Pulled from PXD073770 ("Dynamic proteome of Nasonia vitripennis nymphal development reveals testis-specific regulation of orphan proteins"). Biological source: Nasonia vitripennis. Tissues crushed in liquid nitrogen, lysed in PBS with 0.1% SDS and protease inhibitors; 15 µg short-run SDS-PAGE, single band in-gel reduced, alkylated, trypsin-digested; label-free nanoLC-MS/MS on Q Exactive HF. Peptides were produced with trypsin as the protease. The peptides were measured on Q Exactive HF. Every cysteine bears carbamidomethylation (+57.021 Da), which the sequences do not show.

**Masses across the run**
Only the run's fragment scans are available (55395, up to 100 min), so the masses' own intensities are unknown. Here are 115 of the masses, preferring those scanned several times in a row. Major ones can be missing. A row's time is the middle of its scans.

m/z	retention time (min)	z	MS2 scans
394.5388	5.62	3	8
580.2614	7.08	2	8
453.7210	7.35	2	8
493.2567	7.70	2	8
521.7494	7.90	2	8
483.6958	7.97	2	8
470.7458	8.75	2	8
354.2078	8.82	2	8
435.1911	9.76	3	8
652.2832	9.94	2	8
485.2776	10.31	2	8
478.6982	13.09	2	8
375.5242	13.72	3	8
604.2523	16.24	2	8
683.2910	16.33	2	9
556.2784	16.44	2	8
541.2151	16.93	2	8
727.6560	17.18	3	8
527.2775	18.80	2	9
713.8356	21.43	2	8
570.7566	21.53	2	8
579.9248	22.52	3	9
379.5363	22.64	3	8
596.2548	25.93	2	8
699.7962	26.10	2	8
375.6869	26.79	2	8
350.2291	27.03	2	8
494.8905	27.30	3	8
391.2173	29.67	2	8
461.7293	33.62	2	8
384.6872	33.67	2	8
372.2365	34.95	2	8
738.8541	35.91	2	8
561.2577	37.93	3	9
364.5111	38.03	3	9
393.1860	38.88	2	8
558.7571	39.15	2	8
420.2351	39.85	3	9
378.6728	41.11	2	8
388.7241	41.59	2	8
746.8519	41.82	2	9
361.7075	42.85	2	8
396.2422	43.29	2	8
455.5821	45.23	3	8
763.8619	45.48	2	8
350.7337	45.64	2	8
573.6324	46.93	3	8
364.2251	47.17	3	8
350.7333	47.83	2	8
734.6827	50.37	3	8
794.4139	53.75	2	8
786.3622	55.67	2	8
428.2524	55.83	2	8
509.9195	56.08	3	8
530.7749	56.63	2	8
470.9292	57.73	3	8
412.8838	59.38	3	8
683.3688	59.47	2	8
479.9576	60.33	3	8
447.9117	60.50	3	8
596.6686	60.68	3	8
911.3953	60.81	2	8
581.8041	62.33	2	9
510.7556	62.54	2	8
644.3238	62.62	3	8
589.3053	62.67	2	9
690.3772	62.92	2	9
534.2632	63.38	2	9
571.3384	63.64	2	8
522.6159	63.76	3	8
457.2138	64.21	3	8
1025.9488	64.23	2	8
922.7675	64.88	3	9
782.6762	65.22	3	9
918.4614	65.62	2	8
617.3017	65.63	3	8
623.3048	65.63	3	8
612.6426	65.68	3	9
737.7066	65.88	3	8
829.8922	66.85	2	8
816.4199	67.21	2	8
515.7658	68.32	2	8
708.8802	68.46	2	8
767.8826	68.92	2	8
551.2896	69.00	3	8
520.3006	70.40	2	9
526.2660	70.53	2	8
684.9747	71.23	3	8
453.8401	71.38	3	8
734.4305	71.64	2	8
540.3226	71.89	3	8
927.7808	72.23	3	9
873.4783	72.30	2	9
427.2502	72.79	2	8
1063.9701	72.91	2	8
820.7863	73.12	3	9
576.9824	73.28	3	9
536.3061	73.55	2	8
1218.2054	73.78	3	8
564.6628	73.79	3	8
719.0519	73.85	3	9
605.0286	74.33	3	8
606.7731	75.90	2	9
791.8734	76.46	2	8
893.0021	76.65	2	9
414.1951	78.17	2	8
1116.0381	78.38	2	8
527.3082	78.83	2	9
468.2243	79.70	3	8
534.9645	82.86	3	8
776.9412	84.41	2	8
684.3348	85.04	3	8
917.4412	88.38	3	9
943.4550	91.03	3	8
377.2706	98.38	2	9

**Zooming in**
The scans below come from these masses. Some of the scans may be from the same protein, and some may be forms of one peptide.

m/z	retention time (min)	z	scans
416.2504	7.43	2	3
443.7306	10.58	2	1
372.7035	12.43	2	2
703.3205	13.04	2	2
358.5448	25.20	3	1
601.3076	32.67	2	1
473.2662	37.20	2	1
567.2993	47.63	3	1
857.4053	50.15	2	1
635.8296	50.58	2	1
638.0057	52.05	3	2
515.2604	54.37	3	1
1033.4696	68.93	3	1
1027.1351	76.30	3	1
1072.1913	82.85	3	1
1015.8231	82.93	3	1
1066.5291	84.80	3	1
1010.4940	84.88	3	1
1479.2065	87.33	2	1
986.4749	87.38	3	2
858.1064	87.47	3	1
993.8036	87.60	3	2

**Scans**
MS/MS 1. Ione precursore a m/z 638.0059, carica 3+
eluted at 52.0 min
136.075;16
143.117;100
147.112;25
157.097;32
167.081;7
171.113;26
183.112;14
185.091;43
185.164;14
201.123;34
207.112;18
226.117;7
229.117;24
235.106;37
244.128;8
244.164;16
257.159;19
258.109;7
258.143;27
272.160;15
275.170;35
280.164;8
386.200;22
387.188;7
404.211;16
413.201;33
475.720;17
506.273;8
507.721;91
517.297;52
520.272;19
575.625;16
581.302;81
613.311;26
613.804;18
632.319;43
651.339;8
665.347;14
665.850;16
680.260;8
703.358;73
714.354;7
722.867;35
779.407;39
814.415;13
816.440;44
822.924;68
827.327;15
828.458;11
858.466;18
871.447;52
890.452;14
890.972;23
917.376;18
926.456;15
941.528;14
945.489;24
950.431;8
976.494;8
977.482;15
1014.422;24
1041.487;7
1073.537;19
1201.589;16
Assignments: y1 at 147.112, y2 at 275.170, y3 at 404.211, y4 at 517.297, y5 at 632.319, y6 at 703.358, y7 at 816.440, y8 at 945.489, y9 at 1073.537, y10 at 1201.589, y11 2+ at 665.347, y12 2+ at 722.867, y13 2+ at 779.407, y14 2+ at 822.924, y15 2+ at 871.447, y15 3+ at 581.302, b2 at 171.113, y2-H2O at 257.159, y2-NH3 at 258.143, y3-H2O at 386.200, y3-NH3 at 387.188, y12-NH3 2+ at 714.354, y14-NH3 2+ at 814.415, a2 at 143.117, int(PS-CO) at 157.097, int(PS-H2O) at 167.081, int(SI-H2O) at 183.112, int(PS) at 185.091, int(SI) at 201.123, int(ID) at 229.117, int(DK) at 244.128, int(QE) at 258.109, int(PSID) at 413.201, y11 2+ isotope at 665.850
Best hit: GIPSIDKQQELADIEQK
Posterior probability: 0.99
From: Presequence protease, mitochondrial (100120144, A0A7M7G4T9)

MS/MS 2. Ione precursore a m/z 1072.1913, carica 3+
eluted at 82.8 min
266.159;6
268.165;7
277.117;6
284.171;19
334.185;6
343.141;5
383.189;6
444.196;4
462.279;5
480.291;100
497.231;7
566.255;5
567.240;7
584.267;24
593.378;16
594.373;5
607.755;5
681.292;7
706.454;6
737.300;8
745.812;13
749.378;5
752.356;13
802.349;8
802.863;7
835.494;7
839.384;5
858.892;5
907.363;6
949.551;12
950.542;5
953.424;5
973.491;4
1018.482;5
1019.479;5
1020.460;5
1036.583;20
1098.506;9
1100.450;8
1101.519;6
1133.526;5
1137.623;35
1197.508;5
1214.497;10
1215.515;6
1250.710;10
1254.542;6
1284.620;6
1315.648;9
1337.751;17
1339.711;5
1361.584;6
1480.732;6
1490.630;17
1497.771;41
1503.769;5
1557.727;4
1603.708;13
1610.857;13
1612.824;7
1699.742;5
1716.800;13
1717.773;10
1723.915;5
Assignments: y2 at 284.171, y4 at 480.291, y5 at 593.378, y6 at 706.454, y7 at 835.494, y8 at 949.551, y9 at 1036.583, y10 at 1137.623, y11 at 1250.710, y12 at 1337.751, y13 at 1497.771, y13 2+ at 749.378, y14 at 1610.857, y15 at 1723.915, y24 2+ at 1315.648, b3 at 268.165, b4 at 383.189, b5 at 497.231, b6 at 584.267, b8 at 752.356, b9 at 839.384, b10 at 953.424, b11 at 1100.450, b13 at 1214.497, b14 at 1361.584, b15 at 1490.630, b16 at 1603.708, b17 at 1716.800, y2-H2O at 266.159, y4-H2O at 462.279, y13-NH3 at 1480.732, b6-H2O at 566.255, b6-NH3 at 567.240, b13-NH3 at 1197.508, b17-NH3 at 1699.742, int(FE) at 277.117, int(PVH) at 334.185
Best hit: APVDNSPASNM[Oxidation]GGFELICSLTSNEIIPVHK isolated at M+1
Posterior probability: 0.80
Close rivals: PAVDNSPASNM[Oxidation]GGFELICSLTSNEIIPVHK isolated at M+1 0.20
Two adjacent residues could be the other way round.
From: Presequence protease, mitochondrial (100120144, A0A7M7G4T9), if the peptide is right

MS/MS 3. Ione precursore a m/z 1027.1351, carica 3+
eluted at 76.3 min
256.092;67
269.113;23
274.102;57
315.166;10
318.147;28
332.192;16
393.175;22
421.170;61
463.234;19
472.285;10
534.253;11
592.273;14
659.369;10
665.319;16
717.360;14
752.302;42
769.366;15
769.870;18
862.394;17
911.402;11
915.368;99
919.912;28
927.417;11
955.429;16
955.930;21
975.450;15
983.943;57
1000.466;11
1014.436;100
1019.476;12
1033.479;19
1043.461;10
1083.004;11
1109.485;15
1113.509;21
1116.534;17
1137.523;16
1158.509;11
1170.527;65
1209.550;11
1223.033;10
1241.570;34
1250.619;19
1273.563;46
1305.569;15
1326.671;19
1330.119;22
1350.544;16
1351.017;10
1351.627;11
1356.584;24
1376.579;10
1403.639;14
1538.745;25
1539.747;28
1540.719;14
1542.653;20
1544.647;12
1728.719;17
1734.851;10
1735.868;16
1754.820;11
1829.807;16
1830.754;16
Assignments: y3 at 332.192, y4 at 463.234, y5 at 592.273, y6 at 752.302, y7 at 915.368, y8 at 1014.436, y9 at 1113.509, y10 at 1170.527, y11 at 1241.570, y12 at 1356.584, y14 at 1542.653, y16 at 1728.719, y21 2+ at 1158.509, y22 2+ at 1223.033, y23 2+ at 1273.563, y24 2+ at 1330.119, y25 2+ at 1403.639, b3 at 274.102, b4 at 421.170, b5 at 534.253, b9 at 1000.466, b10 at 1137.523, b11 at 1250.619, b14 2+ at 769.366, b16 2+ at 862.394, b17 2+ at 919.912, b18 2+ at 955.429, b19 2+ at 983.943, b20 2+ at 1033.479, b21 2+ at 1083.004, y3-NH3 at 315.166, b3-H2O at 256.092, a4 at 393.175, b14 2+ isotope at 769.870, b18 2+ isotope at 955.930
Best hit: DSAFITEVHHITGEGEDAGVVYCEMQGK
Posterior probability: 0.99
From: Presequence protease, mitochondrial (100120144, A0A7M7G4T9)

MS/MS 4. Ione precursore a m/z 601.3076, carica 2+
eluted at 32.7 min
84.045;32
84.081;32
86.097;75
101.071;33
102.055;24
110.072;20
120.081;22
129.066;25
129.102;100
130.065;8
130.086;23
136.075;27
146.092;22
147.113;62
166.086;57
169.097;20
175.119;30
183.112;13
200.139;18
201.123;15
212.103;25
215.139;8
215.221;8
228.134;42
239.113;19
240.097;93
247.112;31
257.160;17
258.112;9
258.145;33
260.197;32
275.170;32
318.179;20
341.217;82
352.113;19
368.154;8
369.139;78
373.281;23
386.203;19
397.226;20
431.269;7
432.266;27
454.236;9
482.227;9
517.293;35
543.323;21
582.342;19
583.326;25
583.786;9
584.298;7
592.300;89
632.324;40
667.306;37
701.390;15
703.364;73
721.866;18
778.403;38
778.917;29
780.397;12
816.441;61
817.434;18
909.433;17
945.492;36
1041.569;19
Compared with scan 1, the neutral mass is about 710.40 Da lighter. The peaks in common include scan 1's y1, y2, y4, y5, y6, y7 and y8.
Assignments: y1 at 147.113, y2 at 275.170, y4 at 517.293, y5 at 632.324, y6 at 703.364, y7 at 816.441, y8 at 945.492, y1-H2O at 129.102, y1-NH3 at 130.086, y2-H2O at 257.160, y2-NH3 at 258.145, y3-H2O at 386.203, b2-H2O at 239.113, b2-NH3 at 240.097, b3-H2O at 368.154, b3-NH3 at 369.139, b4-NH3 at 482.227, b6-H2O at 667.306, b7-H2O at 780.397, b8-H2O at 909.433, a1 at 101.071, parent-H2O 2+ at 592.300, immonium E-H2O at 84.045, immonium K-NH3 at 84.081, immonium L/I at 86.097, immonium E at 102.055
Best hit: QQELADIEQK
Posterior probability: 0.99
From: Presequence protease, mitochondrial (100120144, A0A7M7G4T9)

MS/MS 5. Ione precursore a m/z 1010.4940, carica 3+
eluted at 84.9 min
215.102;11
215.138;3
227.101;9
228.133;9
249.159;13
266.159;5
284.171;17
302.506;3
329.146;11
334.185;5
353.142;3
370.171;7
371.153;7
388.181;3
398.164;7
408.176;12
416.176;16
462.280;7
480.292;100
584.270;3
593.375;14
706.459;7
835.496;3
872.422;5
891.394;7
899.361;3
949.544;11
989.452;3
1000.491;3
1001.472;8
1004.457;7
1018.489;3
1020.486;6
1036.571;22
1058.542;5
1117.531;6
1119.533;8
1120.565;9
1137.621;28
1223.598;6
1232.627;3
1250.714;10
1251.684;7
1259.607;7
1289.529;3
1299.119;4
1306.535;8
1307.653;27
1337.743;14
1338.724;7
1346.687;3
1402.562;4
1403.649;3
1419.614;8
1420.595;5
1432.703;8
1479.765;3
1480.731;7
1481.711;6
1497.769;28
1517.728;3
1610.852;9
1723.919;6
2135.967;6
Assignments: y2 at 284.171, y4 at 480.292, y5 at 593.375, y6 at 706.459, y7 at 835.496, y8 at 949.544, y9 at 1036.571, y10 at 1137.621, y11 at 1250.714, y12 at 1337.743, y13 at 1497.769, y14 at 1610.852, y15 at 1723.919, y22 2+ at 1223.598, y24 2+ at 1307.653, b2 at 215.102, b3 at 329.146, b4 at 416.176, b6 at 584.270, b13 at 1306.535, b14 at 1419.614, y2-H2O at 266.159, y4-H2O at 462.280, y13-H2O at 1479.765, y13-NH3 at 1480.731, b4-H2O at 398.164, b9-NH3 at 899.361, a4 at 388.181, int(LT) at 215.138, int(PVH) at 334.185, int(NSPA) at 370.171
Best hit: VDNSPASNMGGFELICSLTSNEIIPVHK
Posterior probability: 0.99
From: Presequence protease, mitochondrial (100120144, A0A7M7G4T9)

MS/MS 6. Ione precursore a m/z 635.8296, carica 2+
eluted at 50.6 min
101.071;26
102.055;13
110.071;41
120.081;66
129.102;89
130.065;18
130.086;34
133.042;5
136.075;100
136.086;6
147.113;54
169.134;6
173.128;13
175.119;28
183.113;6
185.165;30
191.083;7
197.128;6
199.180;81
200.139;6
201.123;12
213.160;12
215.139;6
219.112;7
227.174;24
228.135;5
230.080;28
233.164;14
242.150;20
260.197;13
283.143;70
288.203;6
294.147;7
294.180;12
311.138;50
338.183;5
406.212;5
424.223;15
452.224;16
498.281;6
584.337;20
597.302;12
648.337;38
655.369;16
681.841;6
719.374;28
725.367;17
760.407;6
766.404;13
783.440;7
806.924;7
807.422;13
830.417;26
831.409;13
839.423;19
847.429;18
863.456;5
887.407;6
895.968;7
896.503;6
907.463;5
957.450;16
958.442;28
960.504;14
Assignments: y1 at 147.113, y2 at 294.147, y6 at 648.337, y7 at 719.374, y8 at 847.429, b2 at 311.138, b3 at 424.223, y1-H2O at 129.102, y1-NH3 at 130.086, y6-CH4SO at 584.337, b3-H2O at 406.212, a2 at 283.143, immonium Q at 101.071, immonium F at 120.081, immonium Y at 136.075
Best hit: YFIQAPSAVM[Oxidation]K
Posterior probability: 0.99
From: Presequence protease, mitochondrial (100120144, A0A7M7G4T9)

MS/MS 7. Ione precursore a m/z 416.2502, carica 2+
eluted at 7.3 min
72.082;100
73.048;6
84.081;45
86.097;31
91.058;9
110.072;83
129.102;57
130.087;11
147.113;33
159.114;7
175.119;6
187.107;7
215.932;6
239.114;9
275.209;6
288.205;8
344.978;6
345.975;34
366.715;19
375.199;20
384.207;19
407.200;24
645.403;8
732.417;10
Assignments: y1 at 147.113, y2 at 275.209, y5 at 645.403, y6 at 732.417, y6 2+ at 366.715, b2 at 187.107, y1-H2O at 129.102, y1-NH3 at 130.087, a2 at 159.114, immonium V at 72.082, immonium K-NH3 at 84.081, immonium L/I at 86.097
Best hit: VSEQIKK
Posterior probability: 0.60
Close rivals: VSEQLKK 0.30
Mass alone cannot separate the I and L versions.
From: Presequence protease, mitochondrial (100120144, A0A7M7G4T9)

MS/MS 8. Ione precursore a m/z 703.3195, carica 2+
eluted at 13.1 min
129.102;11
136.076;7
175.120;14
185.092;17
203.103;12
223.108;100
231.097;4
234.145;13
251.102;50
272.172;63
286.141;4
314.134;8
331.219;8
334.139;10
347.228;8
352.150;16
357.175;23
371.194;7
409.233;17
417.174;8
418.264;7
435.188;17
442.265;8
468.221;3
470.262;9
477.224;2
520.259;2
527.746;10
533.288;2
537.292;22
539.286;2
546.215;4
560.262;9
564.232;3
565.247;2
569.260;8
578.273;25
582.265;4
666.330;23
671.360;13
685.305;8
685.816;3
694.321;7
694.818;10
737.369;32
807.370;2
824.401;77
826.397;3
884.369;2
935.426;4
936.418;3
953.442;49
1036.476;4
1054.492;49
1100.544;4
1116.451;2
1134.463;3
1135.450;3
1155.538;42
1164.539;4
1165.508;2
Assignments: y1 at 175.120, y2 at 272.172, y3 at 409.233, y4 at 537.292, y5 at 666.330, y6 at 737.369, y7 at 824.401, y8 at 953.442, y8 2+ at 477.224, y9 at 1054.492, y9 2+ at 527.746, y10 at 1155.538, y10 2+ at 578.273, b2 at 251.102, b3 at 352.150, b10 at 1134.463, y4-NH3 at 520.259, y7-NH3 at 807.370, y8-H2O at 935.426, y8-NH3 at 936.418, y8-H2O 2+ at 468.221, y9-H2O at 1036.476, b3-H2O at 334.139, b4-H2O at 435.188, b5-H2O at 564.232, b10-H2O at 1116.451, a2 at 223.108, parent-H2O 2+ at 694.321, int(TT-H2O) at 185.092, int(TT) at 203.103, int(TE) at 231.097, immonium Y at 136.076, parent-H2O 2+ isotope at 694.818
Best hit: SYTTESAEQHPR
Posterior probability: 0.99
From: Presequence protease, mitochondrial (100120144, A0A7M7G4T9)

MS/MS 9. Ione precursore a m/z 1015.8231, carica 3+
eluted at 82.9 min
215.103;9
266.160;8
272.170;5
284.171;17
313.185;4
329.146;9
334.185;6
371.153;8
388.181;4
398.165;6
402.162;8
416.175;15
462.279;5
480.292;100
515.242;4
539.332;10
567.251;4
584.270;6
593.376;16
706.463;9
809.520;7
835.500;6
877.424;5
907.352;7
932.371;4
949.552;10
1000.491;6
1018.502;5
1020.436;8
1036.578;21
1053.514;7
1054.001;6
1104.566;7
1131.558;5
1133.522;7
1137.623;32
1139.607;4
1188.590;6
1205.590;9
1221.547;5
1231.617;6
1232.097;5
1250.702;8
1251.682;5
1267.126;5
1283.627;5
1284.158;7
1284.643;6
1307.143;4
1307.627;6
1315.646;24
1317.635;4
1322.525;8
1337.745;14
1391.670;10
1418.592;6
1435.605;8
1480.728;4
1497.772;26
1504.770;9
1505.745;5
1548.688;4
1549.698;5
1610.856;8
Relative to scan 5, this peptide measures about 15.99 Da heavier. Recurring here: scan 5's y7, y8, y9, y10, y11, y12, y13 and y14. Moved by the same mass, divided by the ion's charge: scan 5's b13 to 1322.525, b14 to 1435.605, y22 2+ to 1231.617, y24 2+ to 1315.646.
Assignments: y2 at 284.171, y4 at 480.292, y5 at 593.376, y6 at 706.463, y7 at 835.500, y8 at 949.552, y9 at 1036.578, y10 at 1137.623, y11 at 1250.702, y12 at 1337.745, y13 at 1497.772, y14 at 1610.856, y22 2+ at 1231.617, y23 2+ at 1267.126, y24 2+ at 1315.646, b2 at 215.103, b3 at 329.146, b4 at 416.175, b6 at 584.270, b9 at 932.371, b13 at 1322.525, b14 at 1435.605, b15 at 1548.688, y2-H2O at 266.160, y4-H2O at 462.279, y13-NH3 at 1480.728, y24-NH3 2+ at 1307.143, b4-H2O at 398.165, b6-NH3 at 567.251, b14-NH3 at 1418.592, a4 at 388.181, int(PVH) at 334.185, b15 isotope at 1549.698
Best hit: VDNSPASNM[Oxidation]GGFELICSLTSNEIIPVHK
Posterior probability: 0.99
From: Presequence protease, mitochondrial (100120144, A0A7M7G4T9)

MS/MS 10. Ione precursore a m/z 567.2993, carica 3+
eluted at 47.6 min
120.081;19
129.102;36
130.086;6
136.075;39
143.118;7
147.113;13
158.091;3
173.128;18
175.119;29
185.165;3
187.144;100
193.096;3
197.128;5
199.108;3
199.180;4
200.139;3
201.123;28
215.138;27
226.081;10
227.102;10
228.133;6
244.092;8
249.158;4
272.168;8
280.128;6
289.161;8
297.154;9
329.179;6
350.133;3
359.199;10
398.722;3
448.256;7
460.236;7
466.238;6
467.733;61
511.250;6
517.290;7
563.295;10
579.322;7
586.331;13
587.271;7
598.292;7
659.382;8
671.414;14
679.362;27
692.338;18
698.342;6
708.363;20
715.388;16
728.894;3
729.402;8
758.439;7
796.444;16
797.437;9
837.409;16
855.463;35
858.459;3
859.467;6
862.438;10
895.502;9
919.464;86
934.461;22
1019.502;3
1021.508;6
Assignments: y1 at 175.119, y5 at 659.382, y6 at 796.444, y6 2+ at 398.722, y7 at 895.502, y7 2+ at 448.256, y9 2+ at 586.331, y11 2+ at 679.362, y12 2+ at 728.894, b2 at 244.092, y1-NH3 at 158.091, y3-NH3 2+ at 200.139, b2-H2O at 226.081, immonium Y at 136.075
Best hit: ENVGEYLVHNELKR
Posterior probability: 0.99
From: Presequence protease, mitochondrial (100120144, A0A7M7G4T9)
Apparently also in the isolation window: ISPEELYQR (2+), giving b2 at 201.123, y3 at 466.238, y4 at 579.322, y5 at 708.363, y6 at 837.409, y7 at 934.461

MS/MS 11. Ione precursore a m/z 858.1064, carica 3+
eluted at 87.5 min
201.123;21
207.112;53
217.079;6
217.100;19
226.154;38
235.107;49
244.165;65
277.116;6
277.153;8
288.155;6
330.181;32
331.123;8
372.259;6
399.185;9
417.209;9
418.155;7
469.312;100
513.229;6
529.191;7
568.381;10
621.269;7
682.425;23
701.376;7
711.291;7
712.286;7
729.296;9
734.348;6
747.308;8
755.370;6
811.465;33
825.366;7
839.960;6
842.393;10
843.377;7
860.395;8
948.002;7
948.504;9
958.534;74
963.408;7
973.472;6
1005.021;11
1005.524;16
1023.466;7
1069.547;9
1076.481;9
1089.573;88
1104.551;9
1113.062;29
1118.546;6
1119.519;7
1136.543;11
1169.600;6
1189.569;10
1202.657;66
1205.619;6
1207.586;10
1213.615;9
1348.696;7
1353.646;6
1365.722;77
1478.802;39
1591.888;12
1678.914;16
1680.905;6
Assignments: y2 at 244.165, y3 at 372.259, y4 at 469.312, y5 at 568.381, y6 at 682.425, y7 at 811.465, y8 at 958.534, y9 at 1089.573, y10 at 1202.657, y11 at 1365.722, y12 at 1478.802, y13 at 1591.888, y14 at 1678.914, y14 2+ at 839.960, y16 2+ at 948.002, y17 2+ at 1005.021, y18 2+ at 1069.547, y19 2+ at 1113.062, y20 2+ at 1169.600, b2 at 235.107, b11 at 1207.586, y2-H2O at 226.154, y11-NH3 at 1348.696, y19-NH3 2+ at 1104.551, b2-H2O at 217.100, b3-H2O at 330.181, b4-H2O at 417.209, b9-H2O at 963.408, b10-H2O at 1076.481, b11-H2O at 1189.569, a2 at 207.112, int(SL) at 201.123, int(FE) at 277.116, int(LY) at 277.153, int(SLS) at 288.155, int(SEN) at 331.123, int(SENS) at 418.155, y16 2+ isotope at 948.504, y17 2+ isotope at 1005.524
Best hit: FSLSENSESLLYLMFENVPKPK
Posterior probability: 0.99
From: Presequence protease, mitochondrial (100120144, A0A7M7G4T9)

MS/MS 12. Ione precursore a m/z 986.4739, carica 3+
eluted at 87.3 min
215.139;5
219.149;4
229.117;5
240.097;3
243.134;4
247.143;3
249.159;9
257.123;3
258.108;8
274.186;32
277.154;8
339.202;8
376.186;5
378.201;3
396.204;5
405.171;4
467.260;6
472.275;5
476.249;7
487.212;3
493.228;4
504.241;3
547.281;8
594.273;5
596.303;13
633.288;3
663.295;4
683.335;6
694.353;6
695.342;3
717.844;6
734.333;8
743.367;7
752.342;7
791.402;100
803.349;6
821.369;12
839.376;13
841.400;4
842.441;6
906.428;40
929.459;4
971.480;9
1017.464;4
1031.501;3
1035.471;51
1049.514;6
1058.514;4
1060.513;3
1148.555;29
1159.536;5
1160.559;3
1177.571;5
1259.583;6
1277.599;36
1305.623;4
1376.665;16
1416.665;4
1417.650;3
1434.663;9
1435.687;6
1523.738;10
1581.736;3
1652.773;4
Assignments: y2 at 274.186, y4 at 476.249, y5 at 547.281, y6 at 694.353, y7 at 791.402, y7 2+ at 396.204, y8 at 906.428, y9 at 1035.471, y10 at 1148.555, y11 at 1277.599, y12 at 1376.665, y13 at 1523.738, y14 at 1652.773, b2 at 277.154, b3 at 378.201, b4 at 493.228, b5 at 594.273, b7 at 752.342, b8 at 839.376, b10 at 1049.514, b11 at 1177.571, b12 at 1305.623, b13 at 1434.663, b14 at 1581.736, y9-H2O at 1017.464, y11-H2O at 1259.583, b6-H2O at 663.295, b7-H2O at 734.333, b8-H2O at 821.369, b10-H2O at 1031.501, b13-H2O at 1416.665, b13-NH3 at 1417.650, a2 at 249.159, int(LT) at 215.139, int(FV-CO) at 219.149, int(VE) at 229.117, int(QE-H2O) at 240.097, int(EI) at 243.134, int(FV) at 247.143, int(QQ) at 257.123, int(QE) at 258.108, int(PLQ) at 339.202, int(EFV) at 376.186, int(PLQQ) at 467.260, int(QEFV) at 504.241, int(PLQQE) at 596.303, int(PLQQEF) at 743.367
Best hit: YLTDTSASPLQQEFVEIEDPFASDVR
Posterior probability: 0.99
From: Presequence protease, mitochondrial (100120144, A0A7M7G4T9)

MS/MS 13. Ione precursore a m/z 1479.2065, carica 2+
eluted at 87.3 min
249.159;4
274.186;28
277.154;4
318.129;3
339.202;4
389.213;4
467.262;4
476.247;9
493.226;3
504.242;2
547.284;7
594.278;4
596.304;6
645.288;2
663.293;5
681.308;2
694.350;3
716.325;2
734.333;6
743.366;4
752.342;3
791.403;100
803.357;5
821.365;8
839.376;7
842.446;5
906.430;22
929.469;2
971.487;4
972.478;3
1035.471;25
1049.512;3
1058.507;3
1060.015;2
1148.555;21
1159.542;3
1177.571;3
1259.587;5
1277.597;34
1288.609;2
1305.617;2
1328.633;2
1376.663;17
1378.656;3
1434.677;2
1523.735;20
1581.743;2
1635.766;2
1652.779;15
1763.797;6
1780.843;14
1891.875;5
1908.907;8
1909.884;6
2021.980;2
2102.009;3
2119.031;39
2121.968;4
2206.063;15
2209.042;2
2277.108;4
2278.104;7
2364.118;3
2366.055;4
Same neutral mass as scan 12, in a different charge state and at about the same time. Recurring here: scan 12's y7, y8, y9, y10, y11, y12, y13 and y14.
Assignments: y2 at 274.186, y3 at 389.213, y4 at 476.247, y5 at 547.284, y6 at 694.350, y7 at 791.403, y8 at 906.430, y9 at 1035.471, y10 at 1148.555, y11 at 1277.597, y12 at 1376.663, y13 at 1523.735, y14 at 1652.779, y15 at 1780.843, y16 at 1908.907, y17 at 2021.980, y18 at 2119.031, y18 2+ at 1060.015, y19 at 2206.063, y20 at 2277.108, y21 at 2364.118, b2 at 277.154, b4 at 493.226, b5 at 594.278, b6 at 681.308, b7 at 752.342, b8 at 839.376, b10 at 1049.512, b11 at 1177.571, b12 at 1305.617, b13 at 1434.677, b14 at 1581.743, y11-H2O at 1259.587, y15-NH3 at 1763.797, y16-NH3 at 1891.875, y18-NH3 at 2102.009, b6-H2O at 663.293, b7-H2O at 734.333, b8-H2O at 821.365, b12-NH3 at 1288.609, a2 at 249.159, int(TDT) at 318.129, int(PLQ) at 339.202, int(PLQQ) at 467.262, int(QEFV) at 504.242, int(PLQQE) at 596.304, int(PLQQEF) at 743.366, y20 isotope at 2278.104
Best hit: YLTDTSASPLQQEFVEIEDPFASDVR
Posterior probability: 0.99
From: Presequence protease, mitochondrial (100120144, A0A7M7G4T9)

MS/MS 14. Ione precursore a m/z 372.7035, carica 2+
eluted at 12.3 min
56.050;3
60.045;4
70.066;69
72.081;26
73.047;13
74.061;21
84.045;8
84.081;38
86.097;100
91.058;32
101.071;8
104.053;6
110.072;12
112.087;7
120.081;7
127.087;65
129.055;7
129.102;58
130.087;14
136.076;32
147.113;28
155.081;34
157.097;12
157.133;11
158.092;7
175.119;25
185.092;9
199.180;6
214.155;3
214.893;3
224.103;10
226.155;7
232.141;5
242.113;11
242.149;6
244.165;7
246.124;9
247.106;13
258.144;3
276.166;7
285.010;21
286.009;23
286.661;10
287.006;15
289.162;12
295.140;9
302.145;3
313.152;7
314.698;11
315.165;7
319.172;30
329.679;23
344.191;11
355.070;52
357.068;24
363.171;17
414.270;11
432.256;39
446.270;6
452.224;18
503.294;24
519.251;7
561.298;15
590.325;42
Assignments: y1 at 175.119, y2 at 232.141, y3 at 319.172, y4 at 432.256, y5 at 503.294, y6 at 590.325, y7 2+ at 344.191, b2 at 155.081, b3 at 242.113, b4 at 313.152, y1-NH3 at 158.092, y3-NH3 at 302.145, y6-H2O 2+ at 286.661, b3-H2O at 224.103, b4-H2O at 295.140, a2 at 127.087, int(PS-CO) at 157.097, int(PS) at 185.092, int(ISG) at 258.144, immonium S at 60.045, immonium P at 70.066, immonium L/I at 86.097, immonium R-NH3 at 112.087
Best hit: GPSAISGR
Posterior probability: 0.99
From: Presequence protease, mitochondrial (100120144, A0A7M7G4T9)

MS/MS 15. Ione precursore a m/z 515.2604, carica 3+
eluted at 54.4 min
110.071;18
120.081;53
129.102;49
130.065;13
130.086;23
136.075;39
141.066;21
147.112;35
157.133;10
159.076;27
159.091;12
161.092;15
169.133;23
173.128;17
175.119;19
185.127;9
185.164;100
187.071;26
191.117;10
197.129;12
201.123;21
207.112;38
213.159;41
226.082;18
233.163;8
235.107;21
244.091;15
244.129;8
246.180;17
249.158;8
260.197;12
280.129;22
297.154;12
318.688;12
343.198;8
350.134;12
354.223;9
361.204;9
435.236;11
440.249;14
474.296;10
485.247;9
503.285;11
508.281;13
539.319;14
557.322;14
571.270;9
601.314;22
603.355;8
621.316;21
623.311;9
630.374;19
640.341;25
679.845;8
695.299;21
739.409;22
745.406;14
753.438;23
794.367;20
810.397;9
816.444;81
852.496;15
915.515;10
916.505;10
Relative to scan 10, the neutral mass is about 156.12 Da lighter. Shared peaks include scan 10's b2. Moved by the same mass, divided by the ion's charge: that scan's y6 to 640.341 (y5 here), y9 2+ to 508.281 (y8 2+ here), y11 2+ to 601.314 (y10 2+ here).
Assignments: y1 at 147.112, y2 at 260.197, y4 at 503.285, y5 at 640.341, y6 at 739.409, y7 at 852.496, y8 2+ at 508.281, y10 2+ at 601.314, b2 at 244.091, y1-H2O at 129.102, y1-NH3 at 130.086, y5-NH3 at 623.311, y6-H2O 2+ at 361.204, b2-H2O at 226.082, int(GEY) at 350.134, immonium H at 110.071, immonium Y at 136.075
Best hit: ENVGEYLVHNELK
Posterior probability: 0.90
From: Presequence protease, mitochondrial (100120144, A0A7M7G4T9)

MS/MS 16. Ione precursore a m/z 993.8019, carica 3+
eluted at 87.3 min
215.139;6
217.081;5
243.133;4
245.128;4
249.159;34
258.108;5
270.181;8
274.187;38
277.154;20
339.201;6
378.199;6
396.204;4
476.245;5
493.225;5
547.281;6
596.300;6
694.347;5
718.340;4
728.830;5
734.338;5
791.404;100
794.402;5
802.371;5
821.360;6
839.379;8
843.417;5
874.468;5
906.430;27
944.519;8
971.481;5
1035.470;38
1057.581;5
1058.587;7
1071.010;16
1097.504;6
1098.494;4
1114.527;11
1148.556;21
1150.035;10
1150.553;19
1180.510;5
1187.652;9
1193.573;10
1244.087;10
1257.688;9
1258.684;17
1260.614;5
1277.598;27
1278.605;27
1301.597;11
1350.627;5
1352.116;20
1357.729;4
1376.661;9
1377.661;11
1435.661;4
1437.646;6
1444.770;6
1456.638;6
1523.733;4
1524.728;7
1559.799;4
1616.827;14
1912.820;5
Compared with scan 12, the neutral mass is about 21.98 Da heavier. Recurring here: scan 12's y7, y7 2+, y8, y9, y10, y11, y12 and y13. Shifted by that mass: scan 12's b13 to 1456.638.
Assignments: y2 at 274.187, y4 at 476.245, y5 at 547.281, y6 at 694.347, y7 at 791.404, y7 2+ at 396.204, y8 at 906.430, y9 at 1035.470, y10 at 1148.556, y11 at 1277.598, y12 at 1376.661, y13 at 1523.733, y18 2+ at 1071.010, y19 2+ at 1114.527, y20 2+ at 1150.035, y21 2+ at 1193.573, y22 2+ at 1244.087, y23 2+ at 1301.597, y24 2+ at 1352.116, b2 at 277.154, b3 at 378.199, b4 at 493.225, b8 at 839.379, b13 at 1456.638, b7-H2O at 734.338, b8-H2O at 821.360, a2 at 249.159, int(LT) at 215.139, int(TD) at 217.081, int(EI) at 243.133, int(PF) at 245.128, int(PLQ) at 339.201, y11 isotope at 1278.605, y12 isotope at 1377.661, y13 isotope at 1524.728
Best hit: YLTDTSASPLQQEFVEIEDPFASDVR with a sodium ion in place of a proton (+21.982 Da) (unlocalised)
Posterior probability: 0.90
From: Presequence protease, mitochondrial (100120144, A0A7M7G4T9)

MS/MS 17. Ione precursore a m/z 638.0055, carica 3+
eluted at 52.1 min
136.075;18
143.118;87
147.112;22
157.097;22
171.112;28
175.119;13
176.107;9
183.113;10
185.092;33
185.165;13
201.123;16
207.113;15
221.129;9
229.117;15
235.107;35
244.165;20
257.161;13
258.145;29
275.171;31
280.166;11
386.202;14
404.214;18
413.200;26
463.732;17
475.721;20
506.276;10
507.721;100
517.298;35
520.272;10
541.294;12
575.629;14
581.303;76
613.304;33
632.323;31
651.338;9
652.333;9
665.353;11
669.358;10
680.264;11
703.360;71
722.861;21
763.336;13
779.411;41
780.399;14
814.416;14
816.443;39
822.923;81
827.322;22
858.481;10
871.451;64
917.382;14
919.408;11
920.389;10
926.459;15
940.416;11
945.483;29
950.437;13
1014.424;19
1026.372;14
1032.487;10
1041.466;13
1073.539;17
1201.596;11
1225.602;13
Same precursor as scan 1 and at about the same time. Shared peaks include that scan's y9, y10, y11 2+, y12 2+, y13 2+, y14 2+, y15 2+ and y15 3+.
Assignments: y1 at 147.112, y2 at 275.171, y3 at 404.214, y4 at 517.298, y5 at 632.323, y6 at 703.360, y7 at 816.443, y8 at 945.483, y9 at 1073.539, y10 at 1201.596, y11 2+ at 665.353, y12 2+ at 722.861, y13 2+ at 779.411, y14 2+ at 822.923, y15 2+ at 871.451, y15 3+ at 581.303, b2 at 171.112, y2-H2O at 257.161, y2-NH3 at 258.145, y3-H2O at 386.202, y14-NH3 2+ at 814.416, a2 at 143.118, int(PS-CO) at 157.097, int(SI-H2O) at 183.113, int(PS) at 185.092, int(SI) at 201.123, int(ID) at 229.117, int(PSID) at 413.200, int(PSIDK) at 541.294, int(PSIDKQ) at 669.358
Best hit: GIPSIDKQQELADIEQK
Posterior probability: 0.99
From: Presequence protease, mitochondrial (100120144, A0A7M7G4T9)

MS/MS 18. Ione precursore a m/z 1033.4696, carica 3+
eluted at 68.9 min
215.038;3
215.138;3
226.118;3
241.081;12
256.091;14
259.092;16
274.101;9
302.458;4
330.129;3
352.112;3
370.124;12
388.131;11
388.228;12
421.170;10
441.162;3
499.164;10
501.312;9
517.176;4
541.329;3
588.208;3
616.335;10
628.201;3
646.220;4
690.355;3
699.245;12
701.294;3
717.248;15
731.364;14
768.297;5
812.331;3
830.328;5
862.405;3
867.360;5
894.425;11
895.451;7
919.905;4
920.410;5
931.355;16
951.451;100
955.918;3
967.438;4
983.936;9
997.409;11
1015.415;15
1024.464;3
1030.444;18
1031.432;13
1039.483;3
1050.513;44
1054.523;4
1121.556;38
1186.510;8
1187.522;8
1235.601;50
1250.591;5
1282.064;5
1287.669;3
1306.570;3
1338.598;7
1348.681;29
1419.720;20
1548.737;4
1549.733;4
Assignments: y6 at 768.297, y7 at 931.355, y8 at 1030.444, y10 at 1186.510, b3 at 274.101, b4 at 421.170, b11 at 1250.591, b16 2+ at 862.405, b17 2+ at 919.905, b19 2+ at 983.936, y7-CH4SO at 867.360, b3-H2O at 256.091, b20-H2O 2+ at 1024.464, b17 2+ isotope at 920.410, y10 isotope at 1187.522
Best hit: DSAFITEVHHITGEGEDAGVVYCEM[Oxidation]QGK isolated at M+3
Posterior probability: 0.90
From: Presequence protease, mitochondrial (100120144, A0A7M7G4T9)

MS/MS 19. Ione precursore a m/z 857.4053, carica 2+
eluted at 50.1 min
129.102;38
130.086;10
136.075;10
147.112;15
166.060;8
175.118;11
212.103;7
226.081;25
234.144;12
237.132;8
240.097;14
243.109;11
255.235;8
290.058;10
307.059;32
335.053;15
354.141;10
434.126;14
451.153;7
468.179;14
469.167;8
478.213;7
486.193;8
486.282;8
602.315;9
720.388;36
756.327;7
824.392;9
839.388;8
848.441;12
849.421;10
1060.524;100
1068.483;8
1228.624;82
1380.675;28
Assignments: y1 at 147.112, y2 at 234.144, y6 at 720.388, y7 at 848.441, y9 at 1060.524, y11 at 1228.624, b4 at 486.193, y1-H2O at 129.102, y1-NH3 at 130.086, b2-H2O at 226.081, b3-H2O at 354.141, b4-H2O at 468.179, b4-NH3 at 469.167, int(NP) at 212.103, int(NQ) at 243.109
Best hit: ENQNPAPDQPFELSK
Posterior probability: 0.90
From: Holocytochrome c-type synthase (100120531, A0A7M7G5P9)

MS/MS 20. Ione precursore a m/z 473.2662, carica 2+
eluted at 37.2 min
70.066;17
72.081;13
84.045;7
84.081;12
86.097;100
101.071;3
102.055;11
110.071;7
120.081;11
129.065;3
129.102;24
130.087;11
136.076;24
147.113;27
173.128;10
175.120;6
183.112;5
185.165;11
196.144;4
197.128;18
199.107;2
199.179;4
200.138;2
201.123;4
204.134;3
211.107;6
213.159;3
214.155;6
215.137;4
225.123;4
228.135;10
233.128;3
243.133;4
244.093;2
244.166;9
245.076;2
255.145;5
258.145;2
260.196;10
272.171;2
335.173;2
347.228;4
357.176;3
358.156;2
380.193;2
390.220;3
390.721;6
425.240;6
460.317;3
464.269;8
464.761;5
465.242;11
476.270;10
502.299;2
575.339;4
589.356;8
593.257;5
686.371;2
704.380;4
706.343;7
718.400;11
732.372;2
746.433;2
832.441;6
Assignments: y1 at 147.113, y2 at 260.196, y3 at 347.228, y4 at 476.270, y5 at 589.356, y6 at 718.400, y7 at 832.441, b2 at 228.135, b3 at 357.176, y1-H2O at 129.102, y1-NH3 at 130.087, b2-NH3 at 211.107, a2 at 200.138, int(SL-CO) at 173.128, int(SL-H2O) at 183.112, int(SL) at 201.123, int(EI-CO) at 215.137, int(EI-H2O) at 225.123, int(EI) at 243.133, int(NE) at 244.093, immonium E-H2O at 84.045, immonium K-NH3 at 84.081, immonium L/I at 86.097, immonium E at 102.055
Best hit: LNEIESLK
Posterior probability: 0.99
From: Presequence protease, mitochondrial (100120144, A0A7M7G4T9)

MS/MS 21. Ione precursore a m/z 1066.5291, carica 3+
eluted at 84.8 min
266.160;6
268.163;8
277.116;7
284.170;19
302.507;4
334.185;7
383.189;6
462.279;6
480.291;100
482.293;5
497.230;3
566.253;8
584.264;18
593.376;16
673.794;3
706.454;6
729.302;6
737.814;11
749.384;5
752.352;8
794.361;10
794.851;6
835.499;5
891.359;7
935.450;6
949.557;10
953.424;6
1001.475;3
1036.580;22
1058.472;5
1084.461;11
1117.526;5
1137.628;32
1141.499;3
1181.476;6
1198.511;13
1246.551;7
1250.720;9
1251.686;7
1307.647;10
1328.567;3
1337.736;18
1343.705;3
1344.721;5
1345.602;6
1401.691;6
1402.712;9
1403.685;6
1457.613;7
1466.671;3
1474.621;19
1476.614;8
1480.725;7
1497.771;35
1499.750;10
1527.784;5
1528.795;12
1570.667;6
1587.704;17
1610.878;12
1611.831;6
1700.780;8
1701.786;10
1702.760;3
Relative to scan 5, this peptide measures about 168.11 Da heavier. Recurring here: scan 5's y8, y9, y10, y11, y12, y13, y14 and y24 2+. Moved by the same mass: scan 5's b13 to 1474.621 (b15 here), b14 to 1587.704 (b16 here).
Assignments: y2 at 284.170, y4 at 480.291, y5 at 593.376, y6 at 706.454, y7 at 835.499, y8 at 949.557, y9 at 1036.580, y10 at 1137.628, y11 at 1250.720, y12 at 1337.736, y13 at 1497.771, y13 2+ at 749.384, y14 at 1610.878, y24 2+ at 1307.647, b3 at 268.163, b4 at 383.189, b5 at 497.230, b6 at 584.264, b8 at 752.352, b10 at 953.424, b11 at 1084.461, b12 at 1141.499, b13 at 1198.511, b14 at 1345.602, b15 at 1474.621, b16 at 1587.704, b17 at 1700.780, y2-H2O at 266.160, y4-H2O at 462.279, y13-NH3 at 1480.725, b6-H2O at 566.253, b13-NH3 at 1181.476, b14-NH3 at 1328.567, b15-NH3 at 1457.613, b16-NH3 at 1570.667, int(FE) at 277.116, int(PVH) at 334.185, b17 isotope at 1701.786
Best hit: APVDNSPASNMGGFELICSLTSNEIIPVHK
Posterior probability: 0.95
Close rivals: PAVDNSPASNMGGFELICSLTSNEIIPVHK 0.05
Two adjacent residues could be the other way round.
From: Presequence protease, mitochondrial (100120144, A0A7M7G4T9)

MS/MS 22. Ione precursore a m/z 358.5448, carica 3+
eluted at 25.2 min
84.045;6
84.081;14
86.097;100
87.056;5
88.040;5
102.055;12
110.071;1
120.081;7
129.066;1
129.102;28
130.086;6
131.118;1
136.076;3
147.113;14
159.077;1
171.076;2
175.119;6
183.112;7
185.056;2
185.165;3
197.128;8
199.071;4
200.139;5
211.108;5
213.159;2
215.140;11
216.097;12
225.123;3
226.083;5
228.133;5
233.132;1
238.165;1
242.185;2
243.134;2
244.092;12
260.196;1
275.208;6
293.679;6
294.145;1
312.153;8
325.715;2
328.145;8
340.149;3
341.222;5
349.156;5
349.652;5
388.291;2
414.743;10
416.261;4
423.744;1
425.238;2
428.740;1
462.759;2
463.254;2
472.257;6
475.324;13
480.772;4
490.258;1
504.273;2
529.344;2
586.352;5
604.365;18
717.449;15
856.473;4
Relative to scan 20, this peptide measures about 128.09 Da heavier. The peaks in common include that scan's b2 and y1. Shifted by that mass: that scan's y2 to 388.291 (y3 here), y3 to 475.324 (y4 here), y4 to 604.365 (y5 here), y5 to 717.449 (y6 here).
Assignments: y1 at 147.113, y2 at 275.208, y3 at 388.291, y4 at 475.324, y4 2+ at 238.165, y5 at 604.365, y6 at 717.449, y7 2+ at 423.744, y8 2+ at 480.772, b2 at 228.133, y1-H2O at 129.102, y1-NH3 at 130.086, y5-H2O at 586.352, y5-H2O 2+ at 293.679, y7-H2O 2+ at 414.743, y8-NH3 2+ at 472.257, b2-NH3 at 211.108, b3-NH3 at 340.149, a2 at 200.139, int(EI-CO) at 215.140, int(NE-CO) at 216.097, int(EI-H2O) at 225.123, int(NE-H2O) at 226.083, int(LK) at 242.185, int(EI) at 243.134, int(NE) at 244.092, immonium E-H2O at 84.045, immonium K-NH3 at 84.081, immonium L/I at 86.097, immonium N at 87.056, immonium E at 102.055
Best hit: LNEIESLKK
Posterior probability: 0.99
From: Presequence protease, mitochondrial (100120144, A0A7M7G4T9)

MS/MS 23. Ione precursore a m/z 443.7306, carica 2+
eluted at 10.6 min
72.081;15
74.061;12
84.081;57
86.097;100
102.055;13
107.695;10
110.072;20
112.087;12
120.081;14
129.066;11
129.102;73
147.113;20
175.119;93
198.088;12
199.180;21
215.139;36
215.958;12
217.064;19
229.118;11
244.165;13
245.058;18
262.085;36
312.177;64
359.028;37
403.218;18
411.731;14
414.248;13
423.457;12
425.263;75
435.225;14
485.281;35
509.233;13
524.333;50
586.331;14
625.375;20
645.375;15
Assignments: y1 at 175.119, y2 at 312.177, y3 at 425.263, y4 at 524.333, y5 at 625.375, b2 at 262.085, b2-CH4SO at 198.088, b2-NH3 at 245.058, parent-CH4SO 2+ at 411.731, parent-NH3 2+ at 435.225, immonium V at 72.081, immonium T at 74.061, immonium L/I at 86.097, immonium H at 110.072, immonium R-NH3 at 112.087
Best hit: M[Oxidation]NTVIHR
Posterior probability: 0.99
From: Presequence protease, mitochondrial (100120144, A0A7M7G4T9)

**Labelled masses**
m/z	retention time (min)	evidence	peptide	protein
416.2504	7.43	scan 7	VSEQIKK (I or L uncertain)	Presequence protease, mitochondrial (A0A7M7G4T9)
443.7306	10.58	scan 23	M[Oxidation]NTVIHR	Presequence protease, mitochondrial (A0A7M7G4T9)
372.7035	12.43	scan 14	GPSAISGR	Presequence protease, mitochondrial (A0A7M7G4T9)
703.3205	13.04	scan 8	SYTTESAEQHPR	Presequence protease, mitochondrial (A0A7M7G4T9)
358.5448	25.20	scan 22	LNEIESLKK	Presequence protease, mitochondrial (A0A7M7G4T9)
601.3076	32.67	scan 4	QQELADIEQK	Presequence protease, mitochondrial (A0A7M7G4T9)
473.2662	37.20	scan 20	LNEIESLK	Presequence protease, mitochondrial (A0A7M7G4T9)
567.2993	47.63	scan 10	ENVGEYLVHNELKR	Presequence protease, mitochondrial (A0A7M7G4T9)
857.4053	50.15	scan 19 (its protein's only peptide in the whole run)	ENQNPAPDQPFELSK	Holocytochrome c-type synthase (A0A7M7G5P9) (rests on one peptide)
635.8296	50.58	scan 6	YFIQAPSAVM[Oxidation]K	Presequence protease, mitochondrial (A0A7M7G4T9)
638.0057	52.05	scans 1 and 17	GIPSIDKQQELADIEQK	Presequence protease, mitochondrial (A0A7M7G4T9)
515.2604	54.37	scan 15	ENVGEYLVHNELK	Presequence protease, mitochondrial (A0A7M7G4T9)
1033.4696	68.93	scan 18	DSAFITEVHHITGEGEDAGVVYCEM[Oxidation]QGK isolated at M+3	Presequence protease, mitochondrial (A0A7M7G4T9)
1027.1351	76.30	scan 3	DSAFITEVHHITGEGEDAGVVYCEMQGK	Presequence protease, mitochondrial (A0A7M7G4T9)
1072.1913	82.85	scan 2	APVDNSPASNM[Oxidation]GGFELICSLTSNEIIPVHK isolated at M+1 (uncertain)	Presequence protease, mitochondrial (A0A7M7G4T9), if the peptide is right
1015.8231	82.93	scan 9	VDNSPASNM[Oxidation]GGFELICSLTSNEIIPVHK	Presequence protease, mitochondrial (A0A7M7G4T9)
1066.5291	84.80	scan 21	APVDNSPASNMGGFELICSLTSNEIIPVHK	Presequence protease, mitochondrial (A0A7M7G4T9)
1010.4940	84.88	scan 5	VDNSPASNMGGFELICSLTSNEIIPVHK	Presequence protease, mitochondrial (A0A7M7G4T9)
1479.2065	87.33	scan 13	YLTDTSASPLQQEFVEIEDPFASDVR	Presequence protease, mitochondrial (A0A7M7G4T9)
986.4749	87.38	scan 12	YLTDTSASPLQQEFVEIEDPFASDVR	Presequence protease, mitochondrial (A0A7M7G4T9)
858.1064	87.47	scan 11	FSLSENSESLLYLMFENVPKPK	Presequence protease, mitochondrial (A0A7M7G4T9)
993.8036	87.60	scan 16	YLTDTSASPLQQEFVEIEDPFASDVR plus a sodium ion in place of a proton (+21.982 Da), site not determined	Presequence protease, mitochondrial (A0A7M7G4T9)

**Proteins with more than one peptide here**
- Scans 1, 3, 4, 5, 6, 7, 8, 9, 10, 11, 12, 13, 14, 15, 16, 17, 18, 20, 21, 22 and 23: 16 peptides of Presequence protease, mitochondrial (100120144, A0A7M7G4T9). These scans cover residues 2-31, 139-180, 292-299, 311-358, 385-391, 429-437, 453-480, 482-488 and 535-546 of its 1023 residues. Scan 2 may belong here too.